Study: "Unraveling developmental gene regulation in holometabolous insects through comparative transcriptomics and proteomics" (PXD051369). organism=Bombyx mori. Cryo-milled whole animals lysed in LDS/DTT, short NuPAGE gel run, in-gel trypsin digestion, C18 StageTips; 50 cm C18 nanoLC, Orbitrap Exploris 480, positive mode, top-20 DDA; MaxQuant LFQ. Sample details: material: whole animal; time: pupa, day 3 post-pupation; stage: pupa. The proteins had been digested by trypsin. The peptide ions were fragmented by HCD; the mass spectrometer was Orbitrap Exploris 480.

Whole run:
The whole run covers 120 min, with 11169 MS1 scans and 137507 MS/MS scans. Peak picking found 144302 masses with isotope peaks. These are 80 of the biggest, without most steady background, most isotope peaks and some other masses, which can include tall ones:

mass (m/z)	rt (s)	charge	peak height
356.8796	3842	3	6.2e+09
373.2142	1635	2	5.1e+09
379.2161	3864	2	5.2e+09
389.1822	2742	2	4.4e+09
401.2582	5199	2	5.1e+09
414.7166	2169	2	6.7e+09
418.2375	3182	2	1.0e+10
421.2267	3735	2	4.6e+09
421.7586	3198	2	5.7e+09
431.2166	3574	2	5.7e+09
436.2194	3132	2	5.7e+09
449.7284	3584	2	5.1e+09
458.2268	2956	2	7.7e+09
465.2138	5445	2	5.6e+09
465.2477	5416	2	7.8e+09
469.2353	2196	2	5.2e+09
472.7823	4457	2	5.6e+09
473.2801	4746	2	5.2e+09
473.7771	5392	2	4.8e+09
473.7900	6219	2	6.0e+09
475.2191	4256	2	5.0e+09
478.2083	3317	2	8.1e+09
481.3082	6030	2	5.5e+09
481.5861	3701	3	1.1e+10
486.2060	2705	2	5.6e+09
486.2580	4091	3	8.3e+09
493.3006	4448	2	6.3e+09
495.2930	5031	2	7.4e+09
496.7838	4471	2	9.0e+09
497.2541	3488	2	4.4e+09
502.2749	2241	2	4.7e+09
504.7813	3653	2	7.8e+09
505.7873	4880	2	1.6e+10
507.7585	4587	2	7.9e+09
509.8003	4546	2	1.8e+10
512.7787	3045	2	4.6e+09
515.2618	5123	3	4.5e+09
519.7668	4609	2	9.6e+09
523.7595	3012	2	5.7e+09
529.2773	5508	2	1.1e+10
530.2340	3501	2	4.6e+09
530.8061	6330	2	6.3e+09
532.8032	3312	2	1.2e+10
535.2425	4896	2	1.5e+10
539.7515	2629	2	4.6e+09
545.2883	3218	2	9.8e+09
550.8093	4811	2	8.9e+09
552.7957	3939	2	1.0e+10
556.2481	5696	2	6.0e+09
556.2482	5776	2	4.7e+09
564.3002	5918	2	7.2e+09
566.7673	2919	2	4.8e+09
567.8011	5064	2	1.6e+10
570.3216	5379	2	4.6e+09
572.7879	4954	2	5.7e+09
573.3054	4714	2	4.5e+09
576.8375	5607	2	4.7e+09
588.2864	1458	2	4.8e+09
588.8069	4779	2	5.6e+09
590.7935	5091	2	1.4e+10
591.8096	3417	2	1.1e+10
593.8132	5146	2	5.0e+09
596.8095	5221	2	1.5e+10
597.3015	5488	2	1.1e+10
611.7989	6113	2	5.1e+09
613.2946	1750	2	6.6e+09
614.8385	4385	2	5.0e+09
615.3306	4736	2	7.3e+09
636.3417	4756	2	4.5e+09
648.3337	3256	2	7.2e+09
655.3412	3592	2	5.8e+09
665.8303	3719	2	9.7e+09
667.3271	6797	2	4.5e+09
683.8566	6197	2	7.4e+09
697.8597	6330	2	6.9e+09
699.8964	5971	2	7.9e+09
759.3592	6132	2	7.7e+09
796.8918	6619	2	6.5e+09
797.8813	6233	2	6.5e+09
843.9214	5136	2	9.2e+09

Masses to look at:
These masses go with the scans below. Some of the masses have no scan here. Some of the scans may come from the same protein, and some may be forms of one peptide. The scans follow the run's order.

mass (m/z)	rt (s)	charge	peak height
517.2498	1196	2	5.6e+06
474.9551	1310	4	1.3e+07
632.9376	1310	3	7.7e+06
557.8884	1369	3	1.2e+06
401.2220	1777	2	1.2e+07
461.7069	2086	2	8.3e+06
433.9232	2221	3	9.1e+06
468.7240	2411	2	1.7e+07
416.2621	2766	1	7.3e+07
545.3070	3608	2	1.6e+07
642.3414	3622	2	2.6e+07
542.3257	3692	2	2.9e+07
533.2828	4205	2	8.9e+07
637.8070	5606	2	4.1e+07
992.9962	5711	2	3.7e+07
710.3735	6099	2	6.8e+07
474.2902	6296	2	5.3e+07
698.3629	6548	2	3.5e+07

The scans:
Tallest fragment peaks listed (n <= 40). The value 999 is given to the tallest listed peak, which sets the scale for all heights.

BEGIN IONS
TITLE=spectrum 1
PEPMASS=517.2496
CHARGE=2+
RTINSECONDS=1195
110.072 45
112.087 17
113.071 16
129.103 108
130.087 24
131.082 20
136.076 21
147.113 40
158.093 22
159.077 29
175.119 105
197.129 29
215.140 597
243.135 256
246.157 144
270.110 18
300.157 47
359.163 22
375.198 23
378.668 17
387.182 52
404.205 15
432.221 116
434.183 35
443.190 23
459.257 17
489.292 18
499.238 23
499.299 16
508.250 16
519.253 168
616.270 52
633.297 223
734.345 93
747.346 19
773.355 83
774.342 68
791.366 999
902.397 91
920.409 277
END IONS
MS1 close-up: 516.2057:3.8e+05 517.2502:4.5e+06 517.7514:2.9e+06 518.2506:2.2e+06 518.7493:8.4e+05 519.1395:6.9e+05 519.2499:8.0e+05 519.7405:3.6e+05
Possible sequences:
1. LEGTNSGEAR (very high)
Protein: Succinate--CoA ligase [GDP-forming] subunit beta, mitochondrial (101740061, A0A8R1WKZ5)
Ion assignments: {"112.087": "immonium R-NH3", "131.082": "internal-GT-CO", "158.093": "y1-NH3+", "159.077": "internal-GT", "175.119": "y1+", "215.140": "a2+", "243.135": "b2+", "246.157": "y2+", "300.157": "b3+", "359.163": "y7-NH3++", "375.198": "y3+", "387.182": "y8-H2O++", "432.221": "y4+", "508.250": "precursor-H2O++", "519.253": "y5+", "616.270": "y6-NH3+", "633.297": "y6+", "734.345": "y7+", "773.355": "y8-H2O+", "774.342": "y8-NH3+", "791.366": "y8+", "902.397": "y9-H2O+", "920.409": "y9+"}

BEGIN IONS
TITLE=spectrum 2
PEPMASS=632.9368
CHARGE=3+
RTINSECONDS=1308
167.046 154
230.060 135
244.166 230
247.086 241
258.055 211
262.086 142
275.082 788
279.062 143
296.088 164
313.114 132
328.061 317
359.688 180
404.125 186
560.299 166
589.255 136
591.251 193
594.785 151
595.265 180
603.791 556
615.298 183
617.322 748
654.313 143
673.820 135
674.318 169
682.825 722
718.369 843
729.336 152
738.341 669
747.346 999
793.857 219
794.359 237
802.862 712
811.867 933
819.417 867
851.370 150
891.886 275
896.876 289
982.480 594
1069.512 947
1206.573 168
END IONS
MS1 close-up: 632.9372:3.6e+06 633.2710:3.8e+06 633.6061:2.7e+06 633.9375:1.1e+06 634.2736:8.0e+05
Possible sequences:
1. NC(cam)EEGTHSYTTGC(cam)RPK (very high)
Protein: Protease inhibitor (A0A8R2AHC9)
Ion assignments: {"244.166": "y2+", "247.086": "a2+", "258.055": "b2-NH3+", "275.082": "b2+", "359.688": "y6++", "404.125": "b3+", "560.299": "y4+", "594.785": "y10-H2O++", "603.791": "y10++", "617.322": "y5+", "654.313": "y11++", "673.820": "y12-H2O++", "674.318": "y12-NH3++", "682.825": "y12++", "718.369": "y6+", "738.341": "y13-H2O++", "747.346": "y13++", "802.862": "y14-H2O++", "811.867": "y14++", "819.417": "y7+", "891.886": "y15++", "982.480": "y8+", "1069.512": "y9+", "1206.573": "y10+"}

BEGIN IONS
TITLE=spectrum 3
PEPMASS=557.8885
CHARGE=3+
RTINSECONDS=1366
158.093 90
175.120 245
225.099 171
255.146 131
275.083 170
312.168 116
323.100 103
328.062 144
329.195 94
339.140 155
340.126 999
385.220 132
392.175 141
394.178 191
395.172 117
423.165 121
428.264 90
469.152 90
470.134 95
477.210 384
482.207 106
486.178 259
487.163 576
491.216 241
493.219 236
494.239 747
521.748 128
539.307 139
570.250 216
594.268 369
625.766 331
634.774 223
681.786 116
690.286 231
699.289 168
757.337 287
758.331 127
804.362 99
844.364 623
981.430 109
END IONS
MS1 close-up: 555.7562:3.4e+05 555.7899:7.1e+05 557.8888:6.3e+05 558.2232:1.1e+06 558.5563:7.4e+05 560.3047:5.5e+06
Relative to scan 2, this peptide measures about 225.14 Da lighter. The peaks in common include that scan's b2+. Shifted by that mass: that scan's y5+ to 392.175 (y3+ here), y6+ to 493.219 (y4+ here), y7+ to 594.268 (y5+ here), y8+ to 757.337 (y6+ here), y9+ to 844.364 (y7+ here).
Possible sequences:
1. NC(cam)EEGTHSYTTGC(cam)R (very high)
Protein: Protease inhibitor (A0A8R2AHC9)
Ion assignments: {"158.093": "y1-NH3+", "175.120": "y1+", "225.099": "internal-HS", "275.083": "b2+", "392.175": "y3+", "482.207": "y8-H2O++", "491.216": "y8++", "493.219": "y4+", "570.250": "y10++", "594.268": "y5+", "625.766": "y11-H2O++", "634.774": "y11++", "690.286": "y12-H2O++", "699.289": "y12++", "757.337": "y6+", "844.364": "y7+", "981.430": "y8+"}

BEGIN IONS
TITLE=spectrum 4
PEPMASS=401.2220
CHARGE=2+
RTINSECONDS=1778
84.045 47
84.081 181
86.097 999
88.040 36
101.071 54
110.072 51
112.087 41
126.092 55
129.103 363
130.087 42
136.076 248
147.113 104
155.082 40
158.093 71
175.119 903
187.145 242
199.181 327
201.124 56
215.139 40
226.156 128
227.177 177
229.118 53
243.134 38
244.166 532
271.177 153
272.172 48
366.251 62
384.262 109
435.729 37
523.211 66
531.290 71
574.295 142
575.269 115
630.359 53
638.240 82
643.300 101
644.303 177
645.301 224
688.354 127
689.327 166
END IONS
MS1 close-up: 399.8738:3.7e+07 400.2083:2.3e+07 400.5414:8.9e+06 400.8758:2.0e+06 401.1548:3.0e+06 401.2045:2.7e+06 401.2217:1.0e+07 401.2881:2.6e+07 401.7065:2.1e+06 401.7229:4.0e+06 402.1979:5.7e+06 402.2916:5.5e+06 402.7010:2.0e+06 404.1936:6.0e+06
Possible sequences:
1. ILESDPK (very high)
Protein: Succinate--CoA ligase [GDP-forming] subunit beta, mitochondrial (101740061, A0A8R1WKZ5)
Ion assignments: {"84.045": "immonium E-H2O", "84.081": "immonium K-NH3", "86.097": "immonium L/I", "88.040": "immonium D", "129.103": "y1-H2O+", "130.087": "y1-NH3+", "147.113": "y1+", "199.181": "a2+", "226.156": "y2-H2O+", "227.177": "b2+", "244.166": "y2+", "575.269": "y5+", "688.354": "y6+"}

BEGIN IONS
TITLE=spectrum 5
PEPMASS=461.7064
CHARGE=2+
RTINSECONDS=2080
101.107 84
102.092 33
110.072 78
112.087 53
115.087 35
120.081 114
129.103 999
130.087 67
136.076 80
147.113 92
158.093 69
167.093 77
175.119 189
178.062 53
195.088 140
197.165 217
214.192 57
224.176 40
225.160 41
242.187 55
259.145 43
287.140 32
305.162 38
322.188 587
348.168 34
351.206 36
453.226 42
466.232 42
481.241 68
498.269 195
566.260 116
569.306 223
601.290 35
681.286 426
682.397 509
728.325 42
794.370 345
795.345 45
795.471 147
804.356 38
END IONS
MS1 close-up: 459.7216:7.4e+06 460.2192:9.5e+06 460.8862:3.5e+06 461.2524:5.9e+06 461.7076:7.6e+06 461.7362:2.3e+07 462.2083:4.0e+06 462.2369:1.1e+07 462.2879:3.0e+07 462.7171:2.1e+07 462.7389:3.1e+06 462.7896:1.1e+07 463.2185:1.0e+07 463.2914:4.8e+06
Possible sequences:
1. GHFDN(deam)GFK (moderate)
Protein: Succinate--CoA ligase [GDP-forming] subunit beta, mitochondrial (101740061, A0A8R1WKZ5), if the peptide is right
Ion assignments: {"101.107": "immonium K", "110.072": "immonium H", "120.081": "immonium F", "129.103": "y1-H2O+", "130.087": "y1-NH3+", "147.113": "y1+", "167.093": "a2+", "195.088": "b2+", "351.206": "y3+", "466.232": "y4+", "728.325": "y6+"}

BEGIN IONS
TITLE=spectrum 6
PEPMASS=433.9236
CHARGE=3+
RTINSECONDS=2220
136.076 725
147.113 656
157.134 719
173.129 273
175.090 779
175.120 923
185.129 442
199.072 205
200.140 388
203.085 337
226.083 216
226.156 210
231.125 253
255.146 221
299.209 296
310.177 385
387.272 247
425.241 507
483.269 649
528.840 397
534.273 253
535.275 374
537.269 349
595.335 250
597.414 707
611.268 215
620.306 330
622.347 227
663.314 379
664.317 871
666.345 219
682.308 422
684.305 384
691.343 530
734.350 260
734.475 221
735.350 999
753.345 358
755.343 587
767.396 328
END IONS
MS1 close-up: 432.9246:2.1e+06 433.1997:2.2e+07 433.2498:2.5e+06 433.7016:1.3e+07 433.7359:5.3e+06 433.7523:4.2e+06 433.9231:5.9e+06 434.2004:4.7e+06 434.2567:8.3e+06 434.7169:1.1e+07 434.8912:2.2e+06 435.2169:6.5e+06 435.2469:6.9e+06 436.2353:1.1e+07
Possible sequences:
1. ENPPKHPLVIR (very high)
Protein: Succinate--CoA ligase [GDP-forming] subunit beta, mitochondrial (101740061, A0A8R1WKZ5)
Ion assignments: {"175.120": "y1+", "226.083": "b2-H2O+", "299.209": "y5++", "387.272": "y3+", "528.840": "y9++", "597.414": "y5+", "734.475": "y6+"}

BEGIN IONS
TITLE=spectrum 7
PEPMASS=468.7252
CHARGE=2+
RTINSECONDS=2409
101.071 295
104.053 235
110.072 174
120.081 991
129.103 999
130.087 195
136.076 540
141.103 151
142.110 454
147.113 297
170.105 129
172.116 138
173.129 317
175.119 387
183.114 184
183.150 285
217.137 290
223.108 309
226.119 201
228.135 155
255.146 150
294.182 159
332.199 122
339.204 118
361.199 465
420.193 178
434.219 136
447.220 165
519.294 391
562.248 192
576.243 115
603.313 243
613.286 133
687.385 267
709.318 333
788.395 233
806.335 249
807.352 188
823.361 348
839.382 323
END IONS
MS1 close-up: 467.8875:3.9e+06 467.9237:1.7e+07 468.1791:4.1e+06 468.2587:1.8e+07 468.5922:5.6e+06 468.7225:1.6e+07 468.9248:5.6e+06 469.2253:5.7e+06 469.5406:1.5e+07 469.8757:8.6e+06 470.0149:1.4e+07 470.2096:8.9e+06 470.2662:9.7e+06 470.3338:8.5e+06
Possible sequences:
1. INFDDNAK (very high)
Protein: Succinate--CoA ligase [GDP-forming] subunit beta, mitochondrial (101740061, A0A8R1WKZ5)
Ion assignments: {"120.081": "immonium F", "129.103": "y1-H2O+", "130.087": "y1-NH3+", "147.113": "y1+", "228.135": "b2+", "447.220": "y4+", "562.248": "y5+", "709.318": "y6+", "806.335": "y7-NH3+", "823.361": "y7+"}

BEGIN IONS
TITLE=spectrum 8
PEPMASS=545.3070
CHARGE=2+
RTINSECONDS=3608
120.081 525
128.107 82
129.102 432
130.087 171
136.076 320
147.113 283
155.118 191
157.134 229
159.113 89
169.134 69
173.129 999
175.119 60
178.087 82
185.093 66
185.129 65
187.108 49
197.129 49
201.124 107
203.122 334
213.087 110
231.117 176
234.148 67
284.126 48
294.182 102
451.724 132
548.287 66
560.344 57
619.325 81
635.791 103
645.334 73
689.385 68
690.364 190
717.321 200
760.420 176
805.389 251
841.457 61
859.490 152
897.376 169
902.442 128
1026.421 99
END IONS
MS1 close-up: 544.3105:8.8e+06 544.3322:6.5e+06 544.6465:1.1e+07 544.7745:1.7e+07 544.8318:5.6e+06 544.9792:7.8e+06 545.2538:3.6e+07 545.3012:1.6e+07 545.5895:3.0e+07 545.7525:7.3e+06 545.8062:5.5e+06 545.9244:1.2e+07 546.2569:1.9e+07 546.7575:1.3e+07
Possible sequences:
1. VMVAESVNIK (high)
Protein: Succinate--CoA ligase [GDP-forming] subunit beta, mitochondrial (101740061, A0A8R1WKZ5)
Ion assignments: {"129.102": "y1-H2O+", "130.087": "y1-NH3+", "147.113": "y1+", "203.122": "a2+", "231.117": "b2+", "560.344": "y5+", "689.385": "y6+", "760.420": "y7+", "859.490": "y8+"}
Looks chimeric with: VSPDAAEMLR/2 at m/z 544.77, with y1+ 175.119, b2+ 187.108, y4+ 548.287, y5+ 619.325, y6+ 690.364, y7+ 805.389, y8+ 902.442

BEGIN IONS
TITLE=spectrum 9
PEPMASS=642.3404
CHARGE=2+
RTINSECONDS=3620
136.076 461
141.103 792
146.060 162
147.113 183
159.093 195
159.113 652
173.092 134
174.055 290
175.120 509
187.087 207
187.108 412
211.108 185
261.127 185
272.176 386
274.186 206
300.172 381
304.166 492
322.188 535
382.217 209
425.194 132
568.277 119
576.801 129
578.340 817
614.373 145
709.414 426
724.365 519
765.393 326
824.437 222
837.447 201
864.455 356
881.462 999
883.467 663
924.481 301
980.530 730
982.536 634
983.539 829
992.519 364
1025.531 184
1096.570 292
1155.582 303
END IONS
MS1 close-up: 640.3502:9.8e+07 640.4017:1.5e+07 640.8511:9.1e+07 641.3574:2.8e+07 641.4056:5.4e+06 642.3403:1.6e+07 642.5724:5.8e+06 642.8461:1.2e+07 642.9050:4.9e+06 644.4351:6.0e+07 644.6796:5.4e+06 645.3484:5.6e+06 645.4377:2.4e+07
Possible sequences:
1. KYQVSIQDFR (very high)
Protein: Succinate--CoA ligase [GDP-forming] subunit beta, mitochondrial (101740061, A0A8R1WKZ5)
Ion assignments: {"136.076": "immonium Y", "175.120": "y1+", "322.188": "y2+", "765.393": "y6+", "864.455": "y7+", "992.519": "y8+", "1155.582": "y9+"}

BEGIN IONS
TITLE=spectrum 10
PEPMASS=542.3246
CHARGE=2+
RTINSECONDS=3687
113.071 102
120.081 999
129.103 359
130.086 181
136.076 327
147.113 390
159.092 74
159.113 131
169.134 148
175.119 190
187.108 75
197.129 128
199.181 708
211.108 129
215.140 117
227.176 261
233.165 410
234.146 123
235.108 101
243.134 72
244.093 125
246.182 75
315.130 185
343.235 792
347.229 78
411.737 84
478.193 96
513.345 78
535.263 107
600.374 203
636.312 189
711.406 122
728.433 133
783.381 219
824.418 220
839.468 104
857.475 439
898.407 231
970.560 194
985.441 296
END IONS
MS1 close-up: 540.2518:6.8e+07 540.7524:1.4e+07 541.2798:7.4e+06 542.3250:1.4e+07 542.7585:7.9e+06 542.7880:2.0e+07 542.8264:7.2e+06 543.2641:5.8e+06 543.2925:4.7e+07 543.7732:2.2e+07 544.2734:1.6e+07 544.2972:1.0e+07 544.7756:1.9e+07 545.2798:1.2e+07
Possible sequences:
1. ILEQSGLPVK (very high)
Protein: Succinate--CoA ligase [GDP-forming] subunit beta, mitochondrial (101740061, A0A8R1WKZ5)
Ion assignments: {"129.103": "y1-H2O+", "130.086": "y1-NH3+", "147.113": "y1+", "169.134": "internal-PV-CO", "197.129": "internal-PV", "199.181": "a2+", "215.140": "internal-LE-CO", "227.176": "b2+", "243.134": "internal-LE", "246.182": "y2+", "343.235": "y3+", "513.345": "y5+", "600.374": "y6+", "711.406": "y7-NH3+", "728.433": "y7+", "839.468": "y8-H2O+", "857.475": "y8+", "970.560": "y9+"}
Looks chimeric with: VSDFTSSWR/2 at m/z 542.76, with y1+ 175.119, b2+ 187.108, y4+ 535.263, y5+ 636.312, y6+ 783.381, y7+ 898.407, y8+ 985.441

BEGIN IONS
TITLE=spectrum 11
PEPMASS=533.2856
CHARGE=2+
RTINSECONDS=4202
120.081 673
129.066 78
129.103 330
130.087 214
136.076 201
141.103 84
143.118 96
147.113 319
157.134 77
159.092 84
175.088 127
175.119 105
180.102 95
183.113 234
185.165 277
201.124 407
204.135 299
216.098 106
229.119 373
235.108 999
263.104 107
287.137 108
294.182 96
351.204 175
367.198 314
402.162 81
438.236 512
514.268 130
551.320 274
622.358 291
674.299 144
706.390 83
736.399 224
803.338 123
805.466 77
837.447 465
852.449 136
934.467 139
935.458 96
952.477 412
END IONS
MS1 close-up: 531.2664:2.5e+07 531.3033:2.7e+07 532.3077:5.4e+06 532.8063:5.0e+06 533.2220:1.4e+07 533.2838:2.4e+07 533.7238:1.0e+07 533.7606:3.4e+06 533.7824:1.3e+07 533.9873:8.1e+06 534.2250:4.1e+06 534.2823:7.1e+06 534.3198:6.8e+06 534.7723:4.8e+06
Possible sequences:
1. LDTNALSGFK (very high)
Protein: Succinate--CoA ligase [GDP-forming] subunit beta, mitochondrial (101740061, A0A8R1WKZ5)
Ion assignments: {"120.081": "immonium F", "129.103": "y1-H2O+", "130.087": "y1-NH3+", "147.113": "y1+", "201.124": "a2+", "216.098": "internal-TN", "229.119": "b2+", "287.137": "internal-TNA", "294.182": "y2+", "351.204": "y3+", "402.162": "internal-DTNA", "438.236": "y4+", "551.320": "y5+", "622.358": "y6+", "736.399": "y7+", "837.447": "y8+", "934.467": "y9-H2O+", "935.458": "y9-NH3+", "952.477": "y9+"}

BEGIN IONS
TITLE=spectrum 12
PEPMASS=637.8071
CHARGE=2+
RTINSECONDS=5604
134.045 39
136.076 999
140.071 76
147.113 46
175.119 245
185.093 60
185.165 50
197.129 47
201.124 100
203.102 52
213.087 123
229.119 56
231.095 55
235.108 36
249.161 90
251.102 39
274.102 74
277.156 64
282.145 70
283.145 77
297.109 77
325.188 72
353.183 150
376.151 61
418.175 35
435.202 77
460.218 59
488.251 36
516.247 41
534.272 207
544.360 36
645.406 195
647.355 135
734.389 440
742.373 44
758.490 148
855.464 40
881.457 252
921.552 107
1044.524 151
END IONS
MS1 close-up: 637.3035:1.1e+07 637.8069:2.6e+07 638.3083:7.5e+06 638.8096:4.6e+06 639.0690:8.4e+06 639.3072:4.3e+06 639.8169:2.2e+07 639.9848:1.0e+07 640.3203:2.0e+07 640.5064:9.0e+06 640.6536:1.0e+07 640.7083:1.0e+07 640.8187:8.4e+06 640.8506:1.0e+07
Possible sequences:
1. ETYFSIVMER (very high)
Protein: Succinate--CoA ligase [GDP-forming] subunit beta, mitochondrial (101740061, A0A8R1WKZ5)
Ion assignments: {"136.076": "immonium Y", "175.119": "y1+", "201.124": "internal-SI", "203.102": "a2+", "213.087": "b2-H2O+", "231.095": "b2+", "235.108": "internal-FS", "376.151": "b3-H2O+", "418.175": "y3-NH3+", "435.202": "y3+", "534.272": "y4+", "647.355": "y5+", "734.389": "y6+", "881.457": "y7+", "1044.524": "y8+"}

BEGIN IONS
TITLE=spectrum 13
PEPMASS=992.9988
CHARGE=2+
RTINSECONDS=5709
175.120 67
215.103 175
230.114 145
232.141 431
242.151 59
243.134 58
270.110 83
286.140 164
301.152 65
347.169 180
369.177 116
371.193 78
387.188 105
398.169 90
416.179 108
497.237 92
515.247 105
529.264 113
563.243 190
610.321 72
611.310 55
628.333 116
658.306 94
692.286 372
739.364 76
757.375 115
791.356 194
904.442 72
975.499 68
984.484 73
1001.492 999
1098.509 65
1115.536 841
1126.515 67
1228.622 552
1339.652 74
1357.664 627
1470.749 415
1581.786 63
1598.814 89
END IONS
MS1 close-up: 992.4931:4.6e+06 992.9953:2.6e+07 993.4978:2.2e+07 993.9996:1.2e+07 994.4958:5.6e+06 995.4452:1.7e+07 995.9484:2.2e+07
Possible sequences:
1. VDATQLEINPLVETDDGR (very high)
Protein: Succinate--CoA ligase [GDP-forming] subunit beta, mitochondrial (101740061, A0A8R1WKZ5)
Ion assignments: {"175.120": "y1+", "215.103": "b2+", "230.114": "internal-TQ", "232.141": "y2+", "242.151": "internal-QL", "243.134": "internal-LE", "286.140": "b3+", "301.152": "internal-ATQ", "347.169": "y3+", "369.177": "b4-H2O+", "371.193": "internal-QLE", "387.188": "b4+", "416.179": "internal-DATQ", "497.237": "b5-H2O+", "515.247": "b5+", "563.243": "y5+", "610.321": "b6-H2O+", "611.310": "b6-NH3+", "628.333": "b6+", "692.286": "y6+", "739.364": "b7-H2O+", "757.375": "b7+", "791.356": "y7+", "904.442": "y8+", "1001.492": "y9+", "1098.509": "y10-NH3+", "1115.536": "y10+", "1228.622": "y11+", "1339.652": "y12-H2O+", "1357.664": "y12+", "1470.749": "y13+", "1581.786": "y14-NH3+", "1598.814": "y14+"}

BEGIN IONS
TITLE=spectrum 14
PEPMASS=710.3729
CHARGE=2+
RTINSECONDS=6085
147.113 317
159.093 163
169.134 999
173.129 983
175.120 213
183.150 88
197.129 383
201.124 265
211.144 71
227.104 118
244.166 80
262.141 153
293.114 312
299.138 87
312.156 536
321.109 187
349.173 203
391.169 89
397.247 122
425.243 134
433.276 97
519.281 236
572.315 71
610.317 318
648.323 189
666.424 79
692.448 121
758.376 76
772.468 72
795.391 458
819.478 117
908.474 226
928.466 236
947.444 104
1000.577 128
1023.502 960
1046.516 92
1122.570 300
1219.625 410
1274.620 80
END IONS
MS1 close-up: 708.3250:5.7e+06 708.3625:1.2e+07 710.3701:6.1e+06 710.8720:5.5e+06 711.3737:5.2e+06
Possible sequences:
1. TVPVDIFEGISDK (very high)
Protein: Succinate--CoA ligase [GDP-forming] subunit beta, mitochondrial (101740061, A0A8R1WKZ5)
Ion assignments: {"147.113": "y1+", "169.134": "internal-VP-CO", "173.129": "a2+", "197.129": "internal-VP", "201.124": "b2+", "262.141": "y2+", "312.156": "internal-PVD", "349.173": "y3+", "397.247": "b4+", "425.243": "internal-PVDI", "519.281": "y5+", "610.317": "y11++", "648.323": "y6+", "795.391": "y7+", "908.474": "y8+", "1023.502": "y9+", "1122.570": "y10+", "1219.625": "y11+"}

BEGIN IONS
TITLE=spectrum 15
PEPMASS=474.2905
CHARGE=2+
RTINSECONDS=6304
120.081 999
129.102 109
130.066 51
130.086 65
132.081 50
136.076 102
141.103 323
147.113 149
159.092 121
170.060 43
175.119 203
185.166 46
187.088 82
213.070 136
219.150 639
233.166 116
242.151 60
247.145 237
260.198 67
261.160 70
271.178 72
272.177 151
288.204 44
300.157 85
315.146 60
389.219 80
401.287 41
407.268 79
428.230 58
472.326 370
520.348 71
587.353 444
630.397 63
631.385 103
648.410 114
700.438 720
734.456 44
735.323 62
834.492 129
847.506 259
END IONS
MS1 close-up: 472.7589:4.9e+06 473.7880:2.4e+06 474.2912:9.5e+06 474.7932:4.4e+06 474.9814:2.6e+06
Possible sequences:
1. LWQLFLK (very high)
Protein: Succinate--CoA ligase [GDP-forming] subunit beta, mitochondrial (101740061, A0A8R1WKZ5)
Ion assignments: {"120.081": "immonium F", "129.102": "y1-H2O+", "130.086": "y1-NH3+", "147.113": "y1+", "159.092": "immonium W", "260.198": "y2+", "272.177": "a2+", "389.219": "internal-QLF", "407.268": "y3+", "428.230": "b3+", "520.348": "y4+", "631.385": "y5-NH3+", "648.410": "y5+", "834.492": "y6+"}

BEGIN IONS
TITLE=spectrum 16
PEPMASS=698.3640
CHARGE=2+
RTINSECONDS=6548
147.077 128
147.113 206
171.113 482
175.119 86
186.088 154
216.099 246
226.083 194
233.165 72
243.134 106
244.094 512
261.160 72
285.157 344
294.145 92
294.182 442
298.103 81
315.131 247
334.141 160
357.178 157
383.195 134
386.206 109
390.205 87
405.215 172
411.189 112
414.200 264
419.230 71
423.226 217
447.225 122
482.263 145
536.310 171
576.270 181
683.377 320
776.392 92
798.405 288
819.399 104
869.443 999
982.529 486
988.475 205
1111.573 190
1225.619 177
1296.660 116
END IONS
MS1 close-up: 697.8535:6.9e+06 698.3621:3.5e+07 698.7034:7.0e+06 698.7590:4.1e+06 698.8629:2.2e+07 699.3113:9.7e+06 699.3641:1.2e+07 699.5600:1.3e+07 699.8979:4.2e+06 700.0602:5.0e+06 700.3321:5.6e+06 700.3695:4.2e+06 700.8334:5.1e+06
Possible sequences:
1. VANEIADFLEFK (very high)
Protein: Succinate--CoA ligase [GDP-forming] subunit beta, mitochondrial (101740061, A0A8R1WKZ5)
Ion assignments: {"147.113": "y1+", "171.113": "b2+", "186.088": "internal-AN", "216.099": "internal-NE-CO", "226.083": "internal-NE-H2O", "233.165": "internal-FL-CO", "243.134": "internal-EI", "244.094": "internal-NE", "261.160": "internal-FL", "285.157": "b3+", "294.182": "y2+", "315.131": "internal-ANE", "334.141": "internal-ADF", "357.178": "internal-NEI", "386.206": "a4+", "390.205": "internal-FLE", "405.215": "y3-H2O+", "414.200": "b4+", "423.226": "y3+", "447.225": "internal-IADF", "536.310": "y4+", "683.377": "y5+", "798.405": "y6+", "869.443": "y7+", "982.529": "y8+", "1111.573": "y9+", "1225.619": "y10+", "1296.660": "y11+"}

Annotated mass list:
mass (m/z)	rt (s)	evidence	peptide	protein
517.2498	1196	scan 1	LEGTNSGEAR	Succinate--CoA ligase [GDP-forming] subunit beta, mitochondrial (A0A8R1WKZ5)
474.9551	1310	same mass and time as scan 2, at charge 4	NC(cam)EEGTHSYTTGC(cam)RPK	Protease inhibitor (A0A8R2AHC9)
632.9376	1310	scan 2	NC(cam)EEGTHSYTTGC(cam)RPK	Protease inhibitor (A0A8R2AHC9)
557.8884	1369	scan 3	NC(cam)EEGTHSYTTGC(cam)R	Protease inhibitor (A0A8R2AHC9)
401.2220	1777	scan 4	ILESDPK	Succinate--CoA ligase [GDP-forming] subunit beta, mitochondrial (A0A8R1WKZ5)
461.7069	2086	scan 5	GHFDN(deam)GFK (uncertain)	Succinate--CoA ligase [GDP-forming] subunit beta, mitochondrial (A0A8R1WKZ5), if the peptide is right
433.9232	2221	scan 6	ENPPKHPLVIR	Succinate--CoA ligase [GDP-forming] subunit beta, mitochondrial (A0A8R1WKZ5)
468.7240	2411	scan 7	INFDDNAK	Succinate--CoA ligase [GDP-forming] subunit beta, mitochondrial (A0A8R1WKZ5)
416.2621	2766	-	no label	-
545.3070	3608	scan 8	VMVAESVNIK	Succinate--CoA ligase [GDP-forming] subunit beta, mitochondrial (A0A8R1WKZ5)
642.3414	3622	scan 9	KYQVSIQDFR	Succinate--CoA ligase [GDP-forming] subunit beta, mitochondrial (A0A8R1WKZ5)
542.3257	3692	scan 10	ILEQSGLPVK	Succinate--CoA ligase [GDP-forming] subunit beta, mitochondrial (A0A8R1WKZ5)
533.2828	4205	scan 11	LDTNALSGFK	Succinate--CoA ligase [GDP-forming] subunit beta, mitochondrial (A0A8R1WKZ5)
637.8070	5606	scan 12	ETYFSIVMER	Succinate--CoA ligase [GDP-forming] subunit beta, mitochondrial (A0A8R1WKZ5)
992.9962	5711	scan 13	VDATQLEINPLVETDDGR	Succinate--CoA ligase [GDP-forming] subunit beta, mitochondrial (A0A8R1WKZ5)
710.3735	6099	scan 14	TVPVDIFEGISDK	Succinate--CoA ligase [GDP-forming] subunit beta, mitochondrial (A0A8R1WKZ5)
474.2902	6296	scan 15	LWQLFLK	Succinate--CoA ligase [GDP-forming] subunit beta, mitochondrial (A0A8R1WKZ5)
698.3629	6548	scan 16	VANEIADFLEFK	Succinate--CoA ligase [GDP-forming] subunit beta, mitochondrial (A0A8R1WKZ5)

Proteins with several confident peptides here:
- Scans 1, 4, 6, 7, 8, 9, 10, 11, 12, 13, 14, 15 and 16: 13 peptides of Succinate--CoA ligase [GDP-forming] subunit beta, mitochondrial (101740061, A0A8R1WKZ5). These scans cover residues 43-52, 58-67, 131-140, 142-151, 181-205, 219-243, 251-258, 339-345, 373-393 and 395-404 of its 421 residues. Scan 5 may belong here too.
- Scans 2 and 3: 2 peptides of Protease inhibitor (A0A8R2AHC9). These scans cover residues 45-60 of its 107 residues.